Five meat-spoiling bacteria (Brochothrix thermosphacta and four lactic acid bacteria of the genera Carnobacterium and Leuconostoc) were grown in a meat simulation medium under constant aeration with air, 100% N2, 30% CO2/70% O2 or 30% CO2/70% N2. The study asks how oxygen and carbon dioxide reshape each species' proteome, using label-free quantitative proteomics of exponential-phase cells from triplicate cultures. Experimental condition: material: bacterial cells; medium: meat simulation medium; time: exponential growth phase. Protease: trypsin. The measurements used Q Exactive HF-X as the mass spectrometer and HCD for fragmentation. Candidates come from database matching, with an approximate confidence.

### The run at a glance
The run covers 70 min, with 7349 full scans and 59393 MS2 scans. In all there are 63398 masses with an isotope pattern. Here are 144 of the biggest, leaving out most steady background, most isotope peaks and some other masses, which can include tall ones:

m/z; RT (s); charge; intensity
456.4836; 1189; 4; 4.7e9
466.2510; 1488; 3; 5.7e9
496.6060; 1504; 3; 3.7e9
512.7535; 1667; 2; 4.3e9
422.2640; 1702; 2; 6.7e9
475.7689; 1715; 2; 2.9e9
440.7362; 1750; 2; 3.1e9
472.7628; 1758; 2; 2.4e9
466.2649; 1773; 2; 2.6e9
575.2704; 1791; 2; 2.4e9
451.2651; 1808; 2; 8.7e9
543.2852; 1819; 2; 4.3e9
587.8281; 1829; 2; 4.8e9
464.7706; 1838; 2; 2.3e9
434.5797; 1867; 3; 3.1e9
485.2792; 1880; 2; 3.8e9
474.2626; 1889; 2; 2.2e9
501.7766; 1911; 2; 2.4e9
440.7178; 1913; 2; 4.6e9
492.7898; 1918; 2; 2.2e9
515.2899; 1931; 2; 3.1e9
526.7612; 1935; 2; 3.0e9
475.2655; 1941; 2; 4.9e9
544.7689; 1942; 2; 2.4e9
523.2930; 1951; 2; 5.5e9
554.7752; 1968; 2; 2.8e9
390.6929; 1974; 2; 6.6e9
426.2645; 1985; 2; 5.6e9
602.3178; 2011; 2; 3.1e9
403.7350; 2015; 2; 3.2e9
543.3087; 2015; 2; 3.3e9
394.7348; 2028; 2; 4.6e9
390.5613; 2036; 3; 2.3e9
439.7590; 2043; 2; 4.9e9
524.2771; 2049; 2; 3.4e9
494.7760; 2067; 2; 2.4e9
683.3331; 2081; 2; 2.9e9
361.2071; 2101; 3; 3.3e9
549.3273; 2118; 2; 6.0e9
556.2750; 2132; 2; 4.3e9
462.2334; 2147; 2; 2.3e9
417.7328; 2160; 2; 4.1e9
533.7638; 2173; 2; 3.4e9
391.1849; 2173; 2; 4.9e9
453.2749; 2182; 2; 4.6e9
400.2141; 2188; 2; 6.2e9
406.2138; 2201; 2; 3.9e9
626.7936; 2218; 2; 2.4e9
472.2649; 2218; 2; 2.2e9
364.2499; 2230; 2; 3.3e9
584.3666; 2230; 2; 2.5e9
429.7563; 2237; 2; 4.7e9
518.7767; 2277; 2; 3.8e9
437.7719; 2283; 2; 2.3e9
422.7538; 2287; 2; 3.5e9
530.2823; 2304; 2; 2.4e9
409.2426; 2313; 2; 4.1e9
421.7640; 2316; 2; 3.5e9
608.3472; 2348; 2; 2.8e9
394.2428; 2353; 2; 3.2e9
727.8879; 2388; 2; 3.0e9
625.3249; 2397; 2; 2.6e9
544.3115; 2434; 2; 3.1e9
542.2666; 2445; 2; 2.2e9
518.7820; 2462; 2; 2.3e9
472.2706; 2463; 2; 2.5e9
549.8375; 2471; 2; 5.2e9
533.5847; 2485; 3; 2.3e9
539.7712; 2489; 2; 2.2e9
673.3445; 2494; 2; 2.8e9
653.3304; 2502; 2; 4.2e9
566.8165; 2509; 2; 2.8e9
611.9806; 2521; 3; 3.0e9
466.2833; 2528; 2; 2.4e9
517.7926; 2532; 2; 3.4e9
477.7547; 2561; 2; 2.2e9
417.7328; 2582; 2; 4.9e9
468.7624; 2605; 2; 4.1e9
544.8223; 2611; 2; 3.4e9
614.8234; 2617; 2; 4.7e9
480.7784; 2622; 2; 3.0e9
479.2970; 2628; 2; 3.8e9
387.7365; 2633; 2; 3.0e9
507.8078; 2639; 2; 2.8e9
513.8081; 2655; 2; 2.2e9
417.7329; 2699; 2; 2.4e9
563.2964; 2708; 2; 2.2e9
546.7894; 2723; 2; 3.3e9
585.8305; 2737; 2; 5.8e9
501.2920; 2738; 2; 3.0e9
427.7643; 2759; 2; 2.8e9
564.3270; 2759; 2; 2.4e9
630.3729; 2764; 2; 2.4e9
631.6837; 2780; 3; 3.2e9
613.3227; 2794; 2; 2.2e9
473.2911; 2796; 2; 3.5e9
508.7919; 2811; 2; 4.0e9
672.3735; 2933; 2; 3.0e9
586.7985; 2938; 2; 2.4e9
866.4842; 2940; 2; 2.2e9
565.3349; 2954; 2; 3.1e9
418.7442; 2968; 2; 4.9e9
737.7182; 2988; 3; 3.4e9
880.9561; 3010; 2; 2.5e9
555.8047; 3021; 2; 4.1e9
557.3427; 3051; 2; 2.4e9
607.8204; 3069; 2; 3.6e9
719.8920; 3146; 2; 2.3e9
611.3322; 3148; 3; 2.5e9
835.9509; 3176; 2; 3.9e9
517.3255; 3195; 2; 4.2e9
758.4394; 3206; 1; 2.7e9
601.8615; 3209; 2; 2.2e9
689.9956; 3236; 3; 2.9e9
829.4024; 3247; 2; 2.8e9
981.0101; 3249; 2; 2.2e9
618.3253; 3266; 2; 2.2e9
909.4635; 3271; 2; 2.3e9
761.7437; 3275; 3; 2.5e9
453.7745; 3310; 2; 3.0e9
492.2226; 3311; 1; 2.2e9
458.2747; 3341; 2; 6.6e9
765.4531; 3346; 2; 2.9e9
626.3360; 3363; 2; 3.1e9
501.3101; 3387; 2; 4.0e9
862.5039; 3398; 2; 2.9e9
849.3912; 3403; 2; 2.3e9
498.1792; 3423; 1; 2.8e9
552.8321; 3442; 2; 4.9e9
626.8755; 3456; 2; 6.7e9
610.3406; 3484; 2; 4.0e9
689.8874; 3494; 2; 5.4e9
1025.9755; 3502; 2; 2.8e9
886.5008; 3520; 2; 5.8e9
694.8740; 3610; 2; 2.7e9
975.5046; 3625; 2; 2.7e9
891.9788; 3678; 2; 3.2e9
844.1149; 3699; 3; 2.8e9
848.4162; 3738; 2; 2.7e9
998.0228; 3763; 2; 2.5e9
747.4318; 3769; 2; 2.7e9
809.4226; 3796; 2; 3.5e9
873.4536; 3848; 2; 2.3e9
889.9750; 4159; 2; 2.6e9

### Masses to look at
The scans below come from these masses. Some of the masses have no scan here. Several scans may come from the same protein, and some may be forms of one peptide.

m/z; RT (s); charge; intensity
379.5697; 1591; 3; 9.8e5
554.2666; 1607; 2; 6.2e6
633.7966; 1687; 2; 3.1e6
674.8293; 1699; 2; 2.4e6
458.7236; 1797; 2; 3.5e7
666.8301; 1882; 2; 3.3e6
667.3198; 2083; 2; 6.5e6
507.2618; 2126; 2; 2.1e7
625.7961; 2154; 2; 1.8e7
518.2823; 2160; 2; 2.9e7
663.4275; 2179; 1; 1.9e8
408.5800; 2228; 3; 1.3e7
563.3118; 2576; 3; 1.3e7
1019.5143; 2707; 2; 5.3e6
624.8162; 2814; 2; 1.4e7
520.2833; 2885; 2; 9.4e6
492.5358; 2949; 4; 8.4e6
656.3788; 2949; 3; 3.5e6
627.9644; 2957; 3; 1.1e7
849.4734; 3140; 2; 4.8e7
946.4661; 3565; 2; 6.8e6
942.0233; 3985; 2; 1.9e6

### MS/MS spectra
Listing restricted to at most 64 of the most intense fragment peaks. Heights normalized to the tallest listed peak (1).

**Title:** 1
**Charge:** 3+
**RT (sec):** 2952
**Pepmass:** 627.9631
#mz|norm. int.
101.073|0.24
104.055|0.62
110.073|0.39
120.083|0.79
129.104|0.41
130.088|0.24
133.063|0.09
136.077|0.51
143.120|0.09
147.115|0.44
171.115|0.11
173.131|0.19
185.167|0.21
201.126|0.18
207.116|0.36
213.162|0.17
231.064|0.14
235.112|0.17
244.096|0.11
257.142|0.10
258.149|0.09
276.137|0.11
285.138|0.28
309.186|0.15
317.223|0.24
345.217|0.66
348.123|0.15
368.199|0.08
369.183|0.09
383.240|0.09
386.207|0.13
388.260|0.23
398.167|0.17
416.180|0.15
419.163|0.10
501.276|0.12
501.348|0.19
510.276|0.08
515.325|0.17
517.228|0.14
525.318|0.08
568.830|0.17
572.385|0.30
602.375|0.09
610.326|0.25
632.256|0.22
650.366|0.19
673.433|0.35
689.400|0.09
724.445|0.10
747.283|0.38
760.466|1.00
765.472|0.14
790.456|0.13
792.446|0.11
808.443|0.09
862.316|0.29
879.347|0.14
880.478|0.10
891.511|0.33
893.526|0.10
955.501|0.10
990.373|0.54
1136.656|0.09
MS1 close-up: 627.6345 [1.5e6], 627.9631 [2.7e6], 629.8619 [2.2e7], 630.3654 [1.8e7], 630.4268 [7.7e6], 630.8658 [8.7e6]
Likeliest peptide: HFMTDDDQMSTALAGIK selected as M+1
Assignment confidence: high
Source protein: UvrABC system protein B (uvrB, A0A9Q3SW02)
Ion assignments:
| m/z | ion |
|---|---|
| 760.47 | y8 |
| 120.08 | Imm-F |
| 104.06 | Imm-M |
| 990.37 | b8 |
| 147.12 | y1 |
| 129.10 | y1-18 |
| 110.07 | Imm-H |
| 747.28 | b6 |
| 673.43 | y7 |
| 891.51 | y9 |
| 572.39 | y6 |
| 862.32 | b7 |
| 285.14 | b2 |
| 130.09 | y1-17 |
| 317.22 | y3 |
| 101.07 | Imm-Q |
| 388.26 | y4 |
| 632.26 | b5 |
| 501.35 | y5 |
| 398.17 | b3-18 |
| 416.18 | b3 |
| 231.06 | int(DD) |
| 517.23 | b4 |
| 244.10 | int(DQ) |
| 171.12 | int(GI) |
| 257.14 | a2 |
| 143.12 | int(GI-28) |

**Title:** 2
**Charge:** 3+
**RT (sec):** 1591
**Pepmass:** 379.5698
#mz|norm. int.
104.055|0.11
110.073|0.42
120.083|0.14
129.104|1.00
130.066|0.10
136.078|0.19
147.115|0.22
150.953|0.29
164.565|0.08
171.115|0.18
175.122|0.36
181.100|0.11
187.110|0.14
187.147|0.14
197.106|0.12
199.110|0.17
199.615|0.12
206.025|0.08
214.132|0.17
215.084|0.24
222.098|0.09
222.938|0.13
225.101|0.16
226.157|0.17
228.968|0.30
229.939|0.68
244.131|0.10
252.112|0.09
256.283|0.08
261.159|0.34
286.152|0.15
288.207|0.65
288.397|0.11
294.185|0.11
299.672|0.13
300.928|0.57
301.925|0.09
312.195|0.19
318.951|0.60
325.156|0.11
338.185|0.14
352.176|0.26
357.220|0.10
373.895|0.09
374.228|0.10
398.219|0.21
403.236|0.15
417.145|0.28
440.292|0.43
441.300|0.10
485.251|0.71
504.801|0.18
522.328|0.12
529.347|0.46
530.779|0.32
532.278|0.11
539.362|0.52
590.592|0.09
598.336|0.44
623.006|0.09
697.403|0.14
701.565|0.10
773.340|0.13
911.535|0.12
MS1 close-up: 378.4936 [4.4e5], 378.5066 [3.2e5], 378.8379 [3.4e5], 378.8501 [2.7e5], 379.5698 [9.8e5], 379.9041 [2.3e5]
Likeliest peptide: KPTLVLSHNK
Assignment confidence: high
Source protein: UvrABC system protein B (uvrB, A0A9Q3SW02)
Ion assignments:
| m/z | ion |
|---|---|
| 129.10 | y1-18 |
| 485.25 | y4 |
| 539.36 | b5 |
| 598.34 | y5 |
| 440.29 | b4 |
| 110.07 | Imm-H |
| 261.16 | y2 |
| 147.12 | y1 |
| 398.22 | y3 |
| 312.20 | int(PTL) |
| 504.80 | y9^2+ |
| 226.16 | b2 |
| 697.40 | y6 |
| 338.19 | int(LSH) |
| 299.67 | y5^2+ |
| 522.33 | b5-17 |
| 911.54 | y8 |
| 199.62 | y3^2+ |
| 294.19 | int(PTL-18) |
| 374.23 | precursor-17^3+ iso1 |
| 244.13 | y2-17 |
| 373.90 | precursor-17^3+ |

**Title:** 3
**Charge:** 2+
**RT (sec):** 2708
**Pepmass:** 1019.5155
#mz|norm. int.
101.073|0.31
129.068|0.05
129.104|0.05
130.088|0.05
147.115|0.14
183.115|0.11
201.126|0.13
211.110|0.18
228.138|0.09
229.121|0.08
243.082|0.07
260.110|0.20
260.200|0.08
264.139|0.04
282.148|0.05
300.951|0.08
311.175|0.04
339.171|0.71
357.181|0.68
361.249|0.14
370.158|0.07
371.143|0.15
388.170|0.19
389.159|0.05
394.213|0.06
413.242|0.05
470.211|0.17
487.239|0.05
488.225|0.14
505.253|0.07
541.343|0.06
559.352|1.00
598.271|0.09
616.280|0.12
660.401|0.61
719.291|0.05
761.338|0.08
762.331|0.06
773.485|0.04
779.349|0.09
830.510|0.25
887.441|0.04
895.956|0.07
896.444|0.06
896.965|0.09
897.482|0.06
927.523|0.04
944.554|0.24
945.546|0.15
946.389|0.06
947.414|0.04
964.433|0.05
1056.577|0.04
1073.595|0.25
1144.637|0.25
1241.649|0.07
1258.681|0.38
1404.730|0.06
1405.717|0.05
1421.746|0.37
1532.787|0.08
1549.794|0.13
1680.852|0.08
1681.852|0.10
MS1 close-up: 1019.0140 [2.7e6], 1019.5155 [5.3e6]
Likeliest peptide: EVQMQYNAENGITPTTIK selected as M+1
Assignment confidence: high
Source protein: UvrABC system protein B (uvrB, A0A9Q3SW02)
Ion assignments:
| m/z | ion |
|---|---|
| 559.35 | y5 |
| 339.17 | b3-18 |
| 357.18 | b3 |
| 660.40 | y6 |
| 1258.68 | y12 |
| 1421.75 | y13 |
| 101.07 | Imm-Q |
| 830.51 | y8 |
| 1073.60 | y10 |
| 1144.64 | y11 |
| 944.55 | y9 |
| 260.11 | int(QM) |
| 388.17 | int(QMQ) |
| 211.11 | b2-18 |
| 470.21 | b4-18 |
| 361.25 | y3 |
| 147.12 | y1 |
| 488.23 | b4 |
| 201.13 | a2 |
| 1549.79 | y14 |
| 616.28 | b5 |
| 1681.85 | y15 iso1 |
| 779.35 | b6 |
| 228.14 | int(VQ) |
| 598.27 | b5-18 |
| 260.20 | y2 |
| 1532.79 | y14-17 |
| 761.34 | b6-18 |
| 1680.85 | y15 |
| 229.12 | b2 |
| 1241.65 | y12-17 |
| 895.96 | y16-18^2+ |
| 541.34 | y5-18 |
| 896.44 | y16-17^2+ |
| 1404.73 | y13-17 |
| 130.09 | y1-17 |
| 413.24 | int(ITPT) |
| 964.43 | b8 |
| 487.24 | int(VQMQ) |
| 129.10 | y1-18 |
| 927.52 | y9-17 |
| 1056.58 | y10-17 |
| 947.41 | b8-17 |
| 773.49 | y7 |

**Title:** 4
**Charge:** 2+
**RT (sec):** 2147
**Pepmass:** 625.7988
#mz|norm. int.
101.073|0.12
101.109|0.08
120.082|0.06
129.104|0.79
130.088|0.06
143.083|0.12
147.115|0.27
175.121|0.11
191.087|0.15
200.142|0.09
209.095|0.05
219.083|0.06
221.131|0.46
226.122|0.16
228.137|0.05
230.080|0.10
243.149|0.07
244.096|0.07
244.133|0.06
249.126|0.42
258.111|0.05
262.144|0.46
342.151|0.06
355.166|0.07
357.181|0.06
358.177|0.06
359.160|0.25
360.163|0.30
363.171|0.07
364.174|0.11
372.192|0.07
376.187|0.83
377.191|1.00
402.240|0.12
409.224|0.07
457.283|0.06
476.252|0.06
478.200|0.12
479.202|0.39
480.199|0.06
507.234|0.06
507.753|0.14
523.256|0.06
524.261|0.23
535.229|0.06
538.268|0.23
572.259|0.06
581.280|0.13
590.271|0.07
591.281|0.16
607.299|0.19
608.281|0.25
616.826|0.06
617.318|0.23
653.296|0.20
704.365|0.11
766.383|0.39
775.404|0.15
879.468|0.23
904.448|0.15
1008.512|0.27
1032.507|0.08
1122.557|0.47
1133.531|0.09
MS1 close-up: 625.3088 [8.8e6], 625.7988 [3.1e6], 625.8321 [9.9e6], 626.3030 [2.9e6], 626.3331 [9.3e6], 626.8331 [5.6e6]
Likeliest peptide: SMQEAIDETAR
Assignment confidence: fairly high
Source protein: UvrABC system protein B (uvrB, A0A9Q3SW02)
Ion assignments:
| m/z | ion |
|---|---|
| 591.28 | y5 |
| 775.40 | y7 |
| 191.09 | a2 |
| 904.45 | y8 |
| 507.75 | y9-18^2+ |
| 101.07 | Imm-Q |
| 175.12 | y1 |
| 704.37 | y6 |
| 1032.51 | y9 |
| 219.08 | b2 |
| 476.25 | y4 |

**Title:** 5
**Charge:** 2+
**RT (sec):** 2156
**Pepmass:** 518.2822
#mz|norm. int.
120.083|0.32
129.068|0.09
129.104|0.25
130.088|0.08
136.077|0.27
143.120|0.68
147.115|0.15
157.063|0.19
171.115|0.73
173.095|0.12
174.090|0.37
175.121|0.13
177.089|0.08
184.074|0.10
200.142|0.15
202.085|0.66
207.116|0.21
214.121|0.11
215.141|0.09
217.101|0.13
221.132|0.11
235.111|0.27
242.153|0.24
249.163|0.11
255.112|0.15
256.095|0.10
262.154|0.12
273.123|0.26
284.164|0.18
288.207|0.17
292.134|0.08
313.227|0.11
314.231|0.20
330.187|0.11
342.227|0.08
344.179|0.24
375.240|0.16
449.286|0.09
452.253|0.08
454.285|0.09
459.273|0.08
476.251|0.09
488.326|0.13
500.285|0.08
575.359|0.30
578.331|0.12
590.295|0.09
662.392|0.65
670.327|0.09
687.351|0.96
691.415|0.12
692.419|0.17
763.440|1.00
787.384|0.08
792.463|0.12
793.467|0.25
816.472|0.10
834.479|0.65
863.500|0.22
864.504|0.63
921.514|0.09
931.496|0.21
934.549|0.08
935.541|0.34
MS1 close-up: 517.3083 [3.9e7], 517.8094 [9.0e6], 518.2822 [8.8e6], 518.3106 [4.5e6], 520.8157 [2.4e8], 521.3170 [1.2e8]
Likeliest peptide: NSATSSLLSR
Assignment confidence: high
Source protein: UvrABC system protein B (uvrB, A0A9Q3SW02)
Ion assignments:
| m/z | ion |
|---|---|
| 763.44 | y7 |
| 202.09 | b2 |
| 834.48 | y8 |
| 662.39 | y6 |
| 174.09 | a2 |
| 575.36 | y5 |
| 273.12 | b3 |
| 375.24 | y3 |
| 255.11 | b3-18 |
| 175.12 | y1 |
| 488.33 | y4 |
| 262.15 | y2 |
| 816.47 | y8-18 |
| 256.10 | b3-17 |
| 184.07 | b2-18 |
| 921.51 | y9 |
| 452.25 | y9-18^2+ |

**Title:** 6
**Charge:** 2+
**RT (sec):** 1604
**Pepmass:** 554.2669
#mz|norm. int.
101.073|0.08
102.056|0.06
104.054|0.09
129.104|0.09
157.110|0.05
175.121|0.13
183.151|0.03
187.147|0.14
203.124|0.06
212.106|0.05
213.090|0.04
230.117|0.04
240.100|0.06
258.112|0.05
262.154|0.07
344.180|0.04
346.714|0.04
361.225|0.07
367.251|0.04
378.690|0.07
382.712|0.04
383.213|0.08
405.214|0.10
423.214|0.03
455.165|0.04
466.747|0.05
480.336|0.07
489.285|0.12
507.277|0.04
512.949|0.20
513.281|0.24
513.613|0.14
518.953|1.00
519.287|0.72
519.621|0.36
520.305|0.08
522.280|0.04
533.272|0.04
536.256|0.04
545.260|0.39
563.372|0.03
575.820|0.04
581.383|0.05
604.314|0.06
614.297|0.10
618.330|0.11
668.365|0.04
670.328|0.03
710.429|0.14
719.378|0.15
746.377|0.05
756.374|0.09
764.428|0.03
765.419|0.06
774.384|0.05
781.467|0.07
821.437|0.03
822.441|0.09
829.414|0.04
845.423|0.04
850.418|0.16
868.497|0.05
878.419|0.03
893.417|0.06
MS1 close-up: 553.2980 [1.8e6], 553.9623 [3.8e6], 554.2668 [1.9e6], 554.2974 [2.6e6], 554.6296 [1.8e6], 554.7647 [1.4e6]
Likeliest peptide: QEMTEQVSR
Assignment confidence: high
Source protein: UvrABC system protein B (uvrB, A0A9Q3SW02)
Ion assignments:
| m/z | ion |
|---|---|
| 545.26 | precursor-18^2+ |
| 850.42 | y7 |
| 719.38 | y6 |
| 175.12 | y1 |
| 489.29 | y4 |
| 618.33 | y5 |
| 104.05 | Imm-M |
| 101.07 | a1 |
| 262.15 | y2 |
| 361.23 | y3 |
| 102.06 | Imm-E |
| 240.10 | b2-18 |
| 157.11 | y1-18 |
| 258.11 | b2 |
| 230.12 | a2 |

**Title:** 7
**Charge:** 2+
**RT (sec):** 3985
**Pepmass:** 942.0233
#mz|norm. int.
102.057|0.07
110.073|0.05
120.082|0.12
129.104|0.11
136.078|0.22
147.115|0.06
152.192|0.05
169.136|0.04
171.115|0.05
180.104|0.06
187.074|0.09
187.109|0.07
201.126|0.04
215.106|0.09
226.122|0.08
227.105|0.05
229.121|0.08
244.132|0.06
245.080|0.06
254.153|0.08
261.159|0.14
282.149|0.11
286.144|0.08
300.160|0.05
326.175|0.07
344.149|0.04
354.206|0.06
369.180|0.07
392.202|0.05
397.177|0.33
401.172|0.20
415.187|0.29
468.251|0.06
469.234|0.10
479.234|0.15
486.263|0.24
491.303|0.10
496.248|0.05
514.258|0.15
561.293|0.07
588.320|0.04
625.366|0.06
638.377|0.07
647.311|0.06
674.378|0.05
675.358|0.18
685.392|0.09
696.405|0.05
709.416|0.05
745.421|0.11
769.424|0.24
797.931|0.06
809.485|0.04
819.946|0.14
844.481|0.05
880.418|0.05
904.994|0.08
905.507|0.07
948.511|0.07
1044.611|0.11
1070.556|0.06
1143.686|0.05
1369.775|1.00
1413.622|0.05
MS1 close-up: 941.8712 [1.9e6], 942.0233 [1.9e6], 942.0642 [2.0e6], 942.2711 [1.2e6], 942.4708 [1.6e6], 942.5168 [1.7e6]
Likeliest peptide: EGIDVPEVSLVAILDADK
Assignment confidence: fairly high
Source protein: UvrABC system protein B (uvrB, A0A9Q3SW02)
Ion assignments:
| m/z | ion |
|---|---|
| 1369.78 | y13 |
| 397.18 | b4-18 |
| 415.19 | b4 |
| 486.26 | a5 |
| 514.26 | b5 |
| 1044.61 | y10 |
| 282.15 | b3-18 |
| 129.10 | y1-18 |
| 745.42 | y7 |
| 187.07 | b2 |
| 215.11 | int(DV) |
| 685.39 | y13^2+ |
| 229.12 | int(ID) |
| 286.14 | int(GID) |
| 102.06 | a1 |
| 326.18 | int(VPE) |
| 561.29 | y5 |
| 187.11 | int(VS) |
| 147.12 | y1 |
| 625.37 | int(PEVSLV) |
| 244.13 | y2-18 |
| 1143.69 | y11 |
| 496.25 | b5-18 |
| 300.16 | b3 |
| 674.38 | y6 |
| 227.11 | int(PE) |
| 171.12 | int(GI) |
| 844.48 | y8 |
| 201.13 | int(SL) |

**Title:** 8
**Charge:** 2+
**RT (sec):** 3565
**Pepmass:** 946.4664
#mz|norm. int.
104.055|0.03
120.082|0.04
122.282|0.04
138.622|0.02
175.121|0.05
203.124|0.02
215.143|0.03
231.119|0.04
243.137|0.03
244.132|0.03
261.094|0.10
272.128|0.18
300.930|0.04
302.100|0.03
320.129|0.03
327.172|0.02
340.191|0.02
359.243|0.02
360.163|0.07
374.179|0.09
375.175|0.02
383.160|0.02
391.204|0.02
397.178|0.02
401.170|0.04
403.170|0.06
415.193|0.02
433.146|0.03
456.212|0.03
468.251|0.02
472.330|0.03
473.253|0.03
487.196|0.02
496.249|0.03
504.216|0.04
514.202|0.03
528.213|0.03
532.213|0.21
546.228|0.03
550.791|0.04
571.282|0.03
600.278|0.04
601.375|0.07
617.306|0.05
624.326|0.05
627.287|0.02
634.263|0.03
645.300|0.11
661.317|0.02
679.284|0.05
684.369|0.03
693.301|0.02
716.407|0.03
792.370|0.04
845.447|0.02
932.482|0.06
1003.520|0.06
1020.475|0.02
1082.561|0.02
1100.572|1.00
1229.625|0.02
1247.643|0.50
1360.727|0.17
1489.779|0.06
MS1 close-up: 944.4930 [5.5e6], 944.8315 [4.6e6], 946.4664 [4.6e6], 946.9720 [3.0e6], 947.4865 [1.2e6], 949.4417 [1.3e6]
Likeliest peptide: GDVMEIFPASEDELALR
Assignment confidence: fairly high
Source protein: UvrABC system protein B (uvrB, A0A9Q3SW02)
Ion assignments:
| m/z | ion |
|---|---|
| 1100.57 | y10 |
| 1247.64 | y11 |
| 532.21 | b5 |
| 272.13 | b3 |
| 1360.73 | y12 |
| 645.30 | b6 |
| 261.09 | int(ME) |
| 374.18 | int(MEI) |
| 360.16 | int(VME) |
| 601.38 | y5 |
| 1489.78 | y13 |
| 1003.52 | y9 |
| 403.17 | b4 |
| 932.48 | y8 |
| 624.33 | y11^2+ |
| 175.12 | y1 |
| 617.31 | a6 |
| 550.79 | y10^2+ |
| 792.37 | b7 |
| 504.22 | a5 |
| 120.08 | Imm-F |
| 231.12 | int(VM) |
| 472.33 | y4 |
| 716.41 | y6 |
| 243.14 | int(EI) |
| 244.13 | a3 |
| 104.06 | Imm-M |
| 514.20 | b5-18 |
| 215.14 | int(EI-28) |
| 473.25 | int(VMEI) |
| 1229.63 | y11-18 |
| 359.24 | y3 |
| 203.12 | int(VM-28) |
| 375.18 | a4 |
| 627.29 | b6-18 |
| 845.45 | y7 |
| 1082.56 | y10-18 |

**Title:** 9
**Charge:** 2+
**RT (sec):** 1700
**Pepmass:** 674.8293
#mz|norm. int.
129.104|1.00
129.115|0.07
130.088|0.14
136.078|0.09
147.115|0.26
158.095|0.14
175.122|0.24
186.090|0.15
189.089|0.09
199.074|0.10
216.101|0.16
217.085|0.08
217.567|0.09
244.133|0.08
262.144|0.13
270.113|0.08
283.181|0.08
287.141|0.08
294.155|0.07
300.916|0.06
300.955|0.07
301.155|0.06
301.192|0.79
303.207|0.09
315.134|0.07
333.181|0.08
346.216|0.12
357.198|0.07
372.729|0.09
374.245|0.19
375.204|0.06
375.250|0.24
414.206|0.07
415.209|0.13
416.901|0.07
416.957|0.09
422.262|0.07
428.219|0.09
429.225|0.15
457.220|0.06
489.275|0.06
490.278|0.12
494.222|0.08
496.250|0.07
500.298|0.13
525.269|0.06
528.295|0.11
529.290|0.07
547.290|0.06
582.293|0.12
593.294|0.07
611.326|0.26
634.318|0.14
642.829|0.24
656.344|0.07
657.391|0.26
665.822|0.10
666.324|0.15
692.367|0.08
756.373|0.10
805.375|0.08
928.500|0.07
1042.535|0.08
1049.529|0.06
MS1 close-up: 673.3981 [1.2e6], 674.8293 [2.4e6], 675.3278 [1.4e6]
Likeliest peptide: NANGHVIM(+15.99)YADK
Assignment confidence: high
Source protein: UvrABC system protein B (uvrB, A0A9Q3SW02)
Ion assignments:
| m/z | ion |
|---|---|
| 129.10 | y1-18 |
| 147.12 | y1 |
| 642.83 | precursor-64^2+ |
| 666.32 | precursor-17^2+ |
| 186.09 | b2 |
| 158.10 | a2 |
| 130.09 | y1-17 |
| 262.14 | y2 |
| 582.29 | y10^2+ |
| 756.37 | y6 |
| 665.82 | precursor-18^2+ |
| 428.22 | y7^2+ |
| 136.08 | Imm-Y |
| 494.22 | b5 |
| 333.18 | y3 |
| 244.13 | y2-18 |
| 692.37 | y6-64 |
| 593.29 | b6 |
| 496.25 | y4 |
| 928.50 | y8-64 |
| 525.27 | y9^2+ |
| 1049.53 | y9 |

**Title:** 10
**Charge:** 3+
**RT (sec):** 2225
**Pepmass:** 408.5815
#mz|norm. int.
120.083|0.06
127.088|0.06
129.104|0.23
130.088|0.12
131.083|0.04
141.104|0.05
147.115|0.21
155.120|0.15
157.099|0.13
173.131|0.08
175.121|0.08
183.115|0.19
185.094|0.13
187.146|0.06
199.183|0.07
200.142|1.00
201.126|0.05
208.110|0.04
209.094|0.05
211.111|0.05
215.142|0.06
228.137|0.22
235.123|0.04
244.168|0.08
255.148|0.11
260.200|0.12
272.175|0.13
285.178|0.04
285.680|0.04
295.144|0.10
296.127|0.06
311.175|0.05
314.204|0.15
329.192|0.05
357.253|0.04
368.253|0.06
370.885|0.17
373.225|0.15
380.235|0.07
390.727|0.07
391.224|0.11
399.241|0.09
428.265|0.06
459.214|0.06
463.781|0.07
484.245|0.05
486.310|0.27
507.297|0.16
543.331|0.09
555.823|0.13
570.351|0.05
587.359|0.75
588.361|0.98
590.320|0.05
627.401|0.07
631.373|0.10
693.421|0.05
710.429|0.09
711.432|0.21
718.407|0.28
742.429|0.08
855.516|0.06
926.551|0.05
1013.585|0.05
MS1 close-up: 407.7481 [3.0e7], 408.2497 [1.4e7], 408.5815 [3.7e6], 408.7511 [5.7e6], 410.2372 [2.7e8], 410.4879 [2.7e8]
Likeliest peptide: LPSALDNRPLK
Assignment confidence: high
Source protein: UvrABC system protein B (uvrB, A0A9Q3SW02)
Ion assignments:
| m/z | ion |
|---|---|
| 129.10 | y1-18 |
| 147.12 | y1 |
| 370.89 | y10^3+ |
| 507.30 | y9^2+ |
| 314.20 | y5^2+ |
| 555.82 | y10^2+ |
| 130.09 | y1-17 |
| 260.20 | y2 |
| 742.43 | y6 |
| 463.78 | y8^2+ |
| 627.40 | y5 |
| 855.52 | y7 |
| 428.27 | y7^2+ |
| 1013.59 | y9 |
| 926.55 | y8 |
| 357.25 | y3 |

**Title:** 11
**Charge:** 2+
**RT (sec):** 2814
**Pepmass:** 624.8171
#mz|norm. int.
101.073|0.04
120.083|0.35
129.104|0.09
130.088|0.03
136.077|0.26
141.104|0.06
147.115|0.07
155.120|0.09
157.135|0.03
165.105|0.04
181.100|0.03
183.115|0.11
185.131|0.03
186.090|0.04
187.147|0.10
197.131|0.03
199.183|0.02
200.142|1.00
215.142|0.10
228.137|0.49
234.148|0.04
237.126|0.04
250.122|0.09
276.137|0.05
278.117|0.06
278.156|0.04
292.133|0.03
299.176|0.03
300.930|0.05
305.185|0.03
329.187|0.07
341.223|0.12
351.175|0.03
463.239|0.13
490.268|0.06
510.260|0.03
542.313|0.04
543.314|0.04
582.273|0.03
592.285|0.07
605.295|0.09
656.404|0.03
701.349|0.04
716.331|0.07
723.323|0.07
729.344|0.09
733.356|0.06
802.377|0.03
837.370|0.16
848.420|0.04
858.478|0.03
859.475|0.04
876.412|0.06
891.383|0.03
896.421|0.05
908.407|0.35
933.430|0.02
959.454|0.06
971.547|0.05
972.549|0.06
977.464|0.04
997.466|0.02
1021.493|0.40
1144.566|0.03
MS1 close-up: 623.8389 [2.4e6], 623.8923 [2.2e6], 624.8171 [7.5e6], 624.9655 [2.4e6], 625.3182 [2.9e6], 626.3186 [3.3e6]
Likeliest peptide: NIIANMEGQMK
Assignment confidence: high
Source protein: UvrABC system protein B (uvrB, A0A9Q3SW02)
Ion assignments:
| m/z | ion |
|---|---|
| 200.14 | a2 |
| 228.14 | b2 |
| 1021.49 | y9 |
| 908.41 | y8 |
| 837.37 | y7 |
| 463.24 | y4 |
| 341.22 | b3 |
| 129.10 | y1-18 |
| 592.29 | y5 |
| 147.12 | y1 |
| 723.32 | y6 |
| 278.16 | y2 |
| 186.09 | int(AN) |
| 101.07 | Imm-Q |
| 299.18 | int(IAN) |
| 185.13 | int(IA) |
| 130.09 | y1-17 |
| 157.14 | int(IA-28) |
| 891.38 | y8-17 |

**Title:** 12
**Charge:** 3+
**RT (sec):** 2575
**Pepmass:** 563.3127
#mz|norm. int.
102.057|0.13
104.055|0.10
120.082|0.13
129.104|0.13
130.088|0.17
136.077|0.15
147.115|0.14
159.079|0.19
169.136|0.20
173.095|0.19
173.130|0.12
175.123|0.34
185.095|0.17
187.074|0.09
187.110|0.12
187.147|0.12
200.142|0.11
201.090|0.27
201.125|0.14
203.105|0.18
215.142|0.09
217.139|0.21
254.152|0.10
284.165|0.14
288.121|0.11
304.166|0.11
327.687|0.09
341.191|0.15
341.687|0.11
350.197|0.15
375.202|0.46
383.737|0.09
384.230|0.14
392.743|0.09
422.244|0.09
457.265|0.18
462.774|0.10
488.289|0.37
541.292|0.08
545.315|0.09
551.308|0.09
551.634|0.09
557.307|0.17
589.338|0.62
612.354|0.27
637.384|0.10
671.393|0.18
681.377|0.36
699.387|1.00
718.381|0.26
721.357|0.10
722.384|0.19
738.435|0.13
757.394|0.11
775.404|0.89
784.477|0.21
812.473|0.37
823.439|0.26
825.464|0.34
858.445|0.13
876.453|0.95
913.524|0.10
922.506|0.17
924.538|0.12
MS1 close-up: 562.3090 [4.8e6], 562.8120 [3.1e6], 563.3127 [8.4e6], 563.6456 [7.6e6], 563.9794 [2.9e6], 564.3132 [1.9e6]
Likeliest peptide: IRDINSLTGETLAER
Assignment confidence: high
Source protein: UvrABC system protein B (uvrB, A0A9Q3SW02)
Ion assignments:
| m/z | ion |
|---|---|
| 699.39 | b6 |
| 876.45 | y8 |
| 775.40 | y7 |
| 589.34 | y5 |
| 375.20 | y3 |
| 812.47 | b7 |
| 488.29 | y4 |
| 681.38 | b6-18 |
| 175.12 | y1 |
| 612.35 | b5 |
| 201.09 | int(AE) |
| 718.38 | y6 |
| 784.48 | a7 |
| 159.08 | int(TG) |
| 173.10 | int(AE-28) |
| 671.39 | a6 |
| 457.27 | b8^2+ |
| 557.31 | precursor-18^3+ |
| 341.19 | b6-18^2+ |
| 350.20 | b6^2+ |
| 201.13 | int(SL) |
| 858.45 | y8-18 |
| 102.06 | Imm-E |
| 173.13 | int(SL-28) |
| 187.15 | int(LT-28) |
| 304.17 | y2 |
| 341.69 | b6-17^2+ |
| 288.12 | int(TGE) |
| 913.52 | b8 |
| 215.14 | int(LT) |
| 187.07 | int(GE) |
| 541.29 | b10-18^2+ |

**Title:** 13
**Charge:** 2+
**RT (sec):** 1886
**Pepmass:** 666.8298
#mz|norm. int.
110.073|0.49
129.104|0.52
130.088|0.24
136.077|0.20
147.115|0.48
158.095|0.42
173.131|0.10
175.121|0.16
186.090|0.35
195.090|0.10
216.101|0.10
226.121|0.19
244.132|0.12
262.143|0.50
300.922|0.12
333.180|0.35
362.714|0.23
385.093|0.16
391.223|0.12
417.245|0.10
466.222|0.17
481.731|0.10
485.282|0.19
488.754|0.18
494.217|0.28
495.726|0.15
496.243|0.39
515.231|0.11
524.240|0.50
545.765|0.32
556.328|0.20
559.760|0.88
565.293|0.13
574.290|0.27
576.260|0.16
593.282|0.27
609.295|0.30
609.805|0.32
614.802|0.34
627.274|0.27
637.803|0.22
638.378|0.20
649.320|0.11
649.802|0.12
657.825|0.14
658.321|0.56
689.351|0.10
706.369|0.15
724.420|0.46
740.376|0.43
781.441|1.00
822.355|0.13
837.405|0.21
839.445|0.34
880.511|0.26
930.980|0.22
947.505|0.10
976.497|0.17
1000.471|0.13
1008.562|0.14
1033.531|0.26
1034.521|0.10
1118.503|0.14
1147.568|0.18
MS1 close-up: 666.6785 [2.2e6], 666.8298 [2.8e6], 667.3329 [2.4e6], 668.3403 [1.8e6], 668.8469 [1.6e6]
Against scan 9, this peptide measures about 16.00 Da lighter. Shared peaks include scan 9's b2, b5, b6, y1, y2, y3 and y4. Shifted by that mass, divided by the ion's charge: scan 9's y6 to 740.38, y9 to 1033.53, y10^2+ to 574.29.
Likeliest peptide: NANGHVIMYADK
Assignment confidence: high
Source protein: UvrABC system protein B (uvrB, A0A9Q3SW02)
Ion assignments:
| m/z | ion |
|---|---|
| 658.32 | precursor-17^2+ |
| 129.10 | y1-18 |
| 262.14 | y2 |
| 110.07 | Imm-H |
| 147.12 | y1 |
| 740.38 | y6 |
| 158.10 | a2 |
| 496.24 | y4 |
| 186.09 | b2 |
| 333.18 | y3 |
| 839.45 | y7 |
| 609.81 | y11^2+ |
| 494.22 | b5 |
| 627.27 | y5 |
| 574.29 | y10^2+ |
| 593.28 | b6 |
| 1033.53 | y9 |
| 130.09 | y1-17 |
| 837.41 | b8 |
| 136.08 | Imm-Y |
| 1147.57 | y10 |
| 488.75 | y8^2+ |
| 976.50 | y8 |
| 466.22 | a5 |
| 576.26 | b6-17 |
| 706.37 | b7 |
| 657.83 | precursor-18^2+ |
| 565.29 | y10-18^2+ |
| 1000.47 | b9 |
| 244.13 | y2-18 |
| 195.09 | int(GH) |
| 689.35 | b7-17 |

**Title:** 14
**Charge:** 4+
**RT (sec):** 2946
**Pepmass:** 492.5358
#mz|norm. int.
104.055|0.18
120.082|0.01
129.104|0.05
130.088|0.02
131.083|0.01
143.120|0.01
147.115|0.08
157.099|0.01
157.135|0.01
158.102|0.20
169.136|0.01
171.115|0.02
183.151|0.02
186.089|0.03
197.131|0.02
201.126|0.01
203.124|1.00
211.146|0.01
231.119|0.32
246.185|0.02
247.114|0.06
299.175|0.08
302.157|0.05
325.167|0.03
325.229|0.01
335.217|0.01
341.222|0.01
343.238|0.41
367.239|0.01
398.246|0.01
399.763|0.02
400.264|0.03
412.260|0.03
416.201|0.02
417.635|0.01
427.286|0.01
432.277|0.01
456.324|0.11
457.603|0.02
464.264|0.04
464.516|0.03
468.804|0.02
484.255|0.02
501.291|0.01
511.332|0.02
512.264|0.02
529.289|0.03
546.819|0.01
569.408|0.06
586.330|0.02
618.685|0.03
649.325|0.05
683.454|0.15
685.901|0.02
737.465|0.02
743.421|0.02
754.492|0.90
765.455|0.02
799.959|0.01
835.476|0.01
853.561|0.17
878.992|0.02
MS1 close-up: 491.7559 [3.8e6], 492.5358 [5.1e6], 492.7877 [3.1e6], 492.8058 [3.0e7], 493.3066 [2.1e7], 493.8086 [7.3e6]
Compared with scan 10, the neutral mass is about 743.39 Da heavier. Shared peaks include scan 10's y1. Shifted by that mass, divided by the ion's charge: that scan's y5^2+ to 685.90 (y11^2+ here), y7^2+ to 799.96 (y13^2+ here), y8^2+ to 835.48 (y14^2+ here), y9^2+ to 878.99 (y15^2+ here), y10^3+ to 618.69 (y16^3+ here).
Likeliest peptide: LPSALDNRPLKLPEFEK
Assignment confidence: fairly high
Source protein: UvrABC system protein B (uvrB, A0A9Q3SW02)
Ion assignments:
| m/z | ion |
|---|---|
| 147.12 | y1 |
| 129.10 | y1-18 |
| 649.33 | y5 |
| 464.26 | y16^4+ |
| 464.52 | y16^4+ iso1 |
| 618.69 | y16^3+ |
| 325.17 | y5^2+ |
| 130.09 | y1-17 |
| 586.33 | y15^3+ |
| 457.60 | y11^3+ |
| 878.99 | y15^2+ |
| 685.90 | y11^2+ |
| 743.42 | y12^2+ |
| 183.15 | a2 |
| 799.96 | y13^2+ |
| 835.48 | y14^2+ |
| 211.15 | b2 |
| 120.08 | Imm-F |
Likely co-fragmented peptide: MVANILPVK (2+, m/z 492.81): b2 231.12, y2 246.19, b3 302.16, y3 343.24, b4 416.20, y4 456.32, b5 529.29, y5 569.41, y6 683.45, y7 754.49, y8 853.56

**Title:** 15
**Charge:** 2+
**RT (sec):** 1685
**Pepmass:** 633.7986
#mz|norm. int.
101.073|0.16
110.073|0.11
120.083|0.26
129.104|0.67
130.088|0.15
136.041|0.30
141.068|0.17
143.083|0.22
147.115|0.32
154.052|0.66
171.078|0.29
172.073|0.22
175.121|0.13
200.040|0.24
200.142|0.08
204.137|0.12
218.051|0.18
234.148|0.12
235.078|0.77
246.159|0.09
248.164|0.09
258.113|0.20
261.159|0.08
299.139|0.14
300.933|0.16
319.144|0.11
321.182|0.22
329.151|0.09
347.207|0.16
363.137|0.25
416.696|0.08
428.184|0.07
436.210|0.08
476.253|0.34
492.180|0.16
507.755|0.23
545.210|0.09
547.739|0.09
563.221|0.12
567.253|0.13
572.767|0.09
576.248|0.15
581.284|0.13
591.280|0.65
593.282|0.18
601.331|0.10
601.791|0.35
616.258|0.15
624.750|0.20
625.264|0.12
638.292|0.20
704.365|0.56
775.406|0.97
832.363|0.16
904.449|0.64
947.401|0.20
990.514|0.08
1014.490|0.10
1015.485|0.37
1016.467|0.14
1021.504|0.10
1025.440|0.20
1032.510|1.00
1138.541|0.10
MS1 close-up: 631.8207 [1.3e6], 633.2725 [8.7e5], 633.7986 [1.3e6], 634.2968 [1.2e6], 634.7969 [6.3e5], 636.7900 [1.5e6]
Against scan 4, this peptide measures about 16.00 Da heavier. The peaks in common include that scan's y1, y4, y5, y6, y7, y8 and y9. Moved by the same mass: scan 4's b2 to 235.08.
Likeliest peptide: SM(+15.99)QEAIDETAR
Assignment confidence: fairly high
Source protein: UvrABC system protein B (uvrB, A0A9Q3SW02)
Ion assignments:
| m/z | ion |
|---|---|
| 1032.51 | y9 |
| 775.41 | y7 |
| 235.08 | b2 |
| 591.28 | y5 |
| 904.45 | y8 |
| 704.37 | y6 |
| 1015.49 | y9-17 |
| 601.79 | precursor-64^2+ |
| 476.25 | y4 |
| 171.08 | b2-64 |
| 363.14 | b3 |
| 507.76 | y9-18^2+ |
| 258.11 | int(QE) |
| 492.18 | b4 |
| 101.07 | Imm-Q |
| 347.21 | y3 |
| 299.14 | b3-64 |
| 175.12 | y1 |
| 563.22 | b5 |
| 1014.49 | y9-18 |
| 329.15 | int(QEA) |
| 545.21 | b5-18 |
| 246.16 | y2 |
| 428.18 | b4-64 |

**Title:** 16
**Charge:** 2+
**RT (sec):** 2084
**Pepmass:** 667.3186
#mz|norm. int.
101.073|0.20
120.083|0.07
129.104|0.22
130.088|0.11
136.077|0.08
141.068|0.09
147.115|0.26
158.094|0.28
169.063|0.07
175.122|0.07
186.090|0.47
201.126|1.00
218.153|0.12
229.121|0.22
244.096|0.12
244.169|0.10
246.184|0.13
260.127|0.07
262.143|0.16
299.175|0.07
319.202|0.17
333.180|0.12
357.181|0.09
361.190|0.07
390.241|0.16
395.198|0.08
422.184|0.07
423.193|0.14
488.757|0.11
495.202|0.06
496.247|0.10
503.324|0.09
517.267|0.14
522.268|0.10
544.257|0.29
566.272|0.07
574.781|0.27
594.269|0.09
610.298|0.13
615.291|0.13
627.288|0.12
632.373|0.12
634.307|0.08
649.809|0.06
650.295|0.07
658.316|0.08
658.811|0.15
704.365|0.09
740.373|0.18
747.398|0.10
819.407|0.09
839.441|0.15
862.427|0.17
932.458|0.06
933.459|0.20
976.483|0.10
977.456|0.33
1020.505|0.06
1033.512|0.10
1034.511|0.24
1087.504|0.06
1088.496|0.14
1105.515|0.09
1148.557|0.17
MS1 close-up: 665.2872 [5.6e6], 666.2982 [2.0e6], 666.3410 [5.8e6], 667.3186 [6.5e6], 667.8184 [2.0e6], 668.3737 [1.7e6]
Against scan 13, this peptide measures about 0.98 Da heavier. Shared peaks include that scan's y1, y2, y3, y4, y5, y6, y7 and y8^2+. Shifted by that mass, divided by the ion's charge: scan 13's b5 to 495.20, b6 to 594.27, y10 to 1148.56, y10^2+ to 574.78, y11^2+ to 610.30.
Likeliest peptide: NAN(+0.98)GHVIMYADK
Assignment confidence: high
Source protein: UvrABC system protein B (uvrB, A0A9Q3SW02)
Ion assignments:
| m/z | ion |
|---|---|
| 186.09 | b2 |
| 158.09 | a2 |
| 574.78 | y10^2+ |
| 147.12 | y1 |
| 129.10 | y1-18 |
| 740.37 | y6 |
| 1148.56 | y10 |
| 262.14 | y2 |
| 658.81 | precursor-17^2+ |
| 839.44 | y7 |
| 517.27 | y9^2+ |
| 610.30 | y11^2+ |
| 627.29 | y5 |
| 244.10 | int(AN(+0.98)G) |
| 333.18 | y3 |
| 130.09 | y1-17 |
| 488.76 | y8^2+ |
| 496.25 | y4 |
| 594.27 | b6 |
| 136.08 | Imm-Y |
| 658.32 | precursor-18^2+ |
| 169.06 | b2-17 |
| 566.27 | y10-17^2+ |
| 495.20 | b5 |

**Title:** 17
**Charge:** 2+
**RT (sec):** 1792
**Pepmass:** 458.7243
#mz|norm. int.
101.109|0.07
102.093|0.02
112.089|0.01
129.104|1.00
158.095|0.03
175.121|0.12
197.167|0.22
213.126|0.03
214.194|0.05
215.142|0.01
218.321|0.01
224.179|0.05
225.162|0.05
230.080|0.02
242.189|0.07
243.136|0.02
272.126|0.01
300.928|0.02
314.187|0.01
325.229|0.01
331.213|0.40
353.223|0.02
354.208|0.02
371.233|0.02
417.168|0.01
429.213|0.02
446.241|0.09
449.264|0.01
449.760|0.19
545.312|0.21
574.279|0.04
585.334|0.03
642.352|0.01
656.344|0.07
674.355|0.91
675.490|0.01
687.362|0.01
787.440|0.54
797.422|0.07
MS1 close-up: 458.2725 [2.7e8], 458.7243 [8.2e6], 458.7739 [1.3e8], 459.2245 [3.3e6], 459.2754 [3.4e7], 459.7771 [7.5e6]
Likeliest peptide: NDIDFHR
Assignment confidence: fairly high
Source protein: UvrABC system protein B (uvrB, A0A9Q3SW02)
Ion assignments:
| m/z | ion |
|---|---|
| 175.12 | y1 |
| 574.28 | y4 |
| 158.10 | y1-17 |
| 230.08 | b2 |
| 687.36 | y5 |

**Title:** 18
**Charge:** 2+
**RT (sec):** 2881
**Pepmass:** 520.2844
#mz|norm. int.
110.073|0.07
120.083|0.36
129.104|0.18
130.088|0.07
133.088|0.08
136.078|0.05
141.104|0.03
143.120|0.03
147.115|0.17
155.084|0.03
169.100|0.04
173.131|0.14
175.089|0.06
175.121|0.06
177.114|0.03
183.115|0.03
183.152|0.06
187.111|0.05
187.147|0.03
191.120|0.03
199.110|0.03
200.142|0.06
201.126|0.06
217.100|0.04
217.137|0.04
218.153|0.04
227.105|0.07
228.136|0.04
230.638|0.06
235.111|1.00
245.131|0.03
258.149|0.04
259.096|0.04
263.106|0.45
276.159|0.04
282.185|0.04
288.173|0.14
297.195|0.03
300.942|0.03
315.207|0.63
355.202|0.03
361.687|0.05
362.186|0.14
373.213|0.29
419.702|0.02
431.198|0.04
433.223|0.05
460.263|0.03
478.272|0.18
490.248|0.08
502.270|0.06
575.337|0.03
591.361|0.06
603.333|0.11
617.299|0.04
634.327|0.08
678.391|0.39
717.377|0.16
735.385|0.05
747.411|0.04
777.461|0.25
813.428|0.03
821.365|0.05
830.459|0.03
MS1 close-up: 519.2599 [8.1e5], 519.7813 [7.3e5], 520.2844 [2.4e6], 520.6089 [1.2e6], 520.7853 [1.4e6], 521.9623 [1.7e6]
Likeliest peptide: DFVSIYPAK
Assignment confidence: high
Source protein: UvrABC system protein B (uvrB, A0A9Q3SW02)
Ion assignments:
| m/z | ion |
|---|---|
| 235.11 | a2 |
| 315.21 | y3 |
| 263.11 | b2 |
| 678.39 | y6 |
| 120.08 | Imm-F |
| 777.46 | y7 |
| 478.27 | y4 |
| 129.10 | y1-18 |
| 147.12 | y1 |
| 130.09 | y1-17 |
| 591.36 | y5 |
| 201.13 | y2-17 |
| 200.14 | y2-18 |
| 187.11 | int(VS) |
| 136.08 | Imm-Y |
| 169.10 | int(PA) |
| 431.20 | b4-18 |
| 218.15 | y2 |
| 297.20 | y3-18 |
| 460.26 | y4-18 |
| 141.10 | int(PA-28) |

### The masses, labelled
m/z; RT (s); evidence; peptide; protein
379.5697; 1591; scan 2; KPTLVLSHNK; uvrB
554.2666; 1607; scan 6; QEMTEQVSR; uvrB
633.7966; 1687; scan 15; SM(+15.99)QEAIDETAR; uvrB
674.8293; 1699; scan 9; NANGHVIM(+15.99)YADK; uvrB
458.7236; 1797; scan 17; NDIDFHR; uvrB
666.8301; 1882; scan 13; NANGHVIMYADK; uvrB
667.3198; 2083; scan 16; NAN(+0.98)GHVIMYADK; uvrB
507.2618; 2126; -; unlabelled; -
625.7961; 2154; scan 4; SMQEAIDETAR; uvrB
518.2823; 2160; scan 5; NSATSSLLSR; uvrB
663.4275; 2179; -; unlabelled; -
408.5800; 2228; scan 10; LPSALDNRPLK; uvrB
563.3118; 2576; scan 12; IRDINSLTGETLAER; uvrB
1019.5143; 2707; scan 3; EVQMQYNAENGITPTTIK selected as M+1; uvrB
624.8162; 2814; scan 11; NIIANMEGQMK; uvrB
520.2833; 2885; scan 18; DFVSIYPAK; uvrB
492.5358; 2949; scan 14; LPSALDNRPLKLPEFEK; uvrB
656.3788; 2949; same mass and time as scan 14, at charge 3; LPSALDNRPLKLPEFEK; uvrB
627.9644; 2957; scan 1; HFMTDDDQMSTALAGIK selected as M+1; uvrB
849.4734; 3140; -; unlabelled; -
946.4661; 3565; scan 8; GDVMEIFPASEDELALR; uvrB
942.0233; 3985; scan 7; EGIDVPEVSLVAILDADK; uvrB

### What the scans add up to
- Scans 1, 2, 3, 4, 5, 6, 7, 8, 9, 10, 11, 12, 13, 14, 15, 16, 17 and 18: 15 peptides of UvrABC system protein B (uvrB, A0A9Q3SW02). These scans cover residues 63-72, 129-138, 189-195, 202-218, 229-278, 373-389, 514-531, 551-562, 566-576, 579-596 and 633-643 of its 668 residues.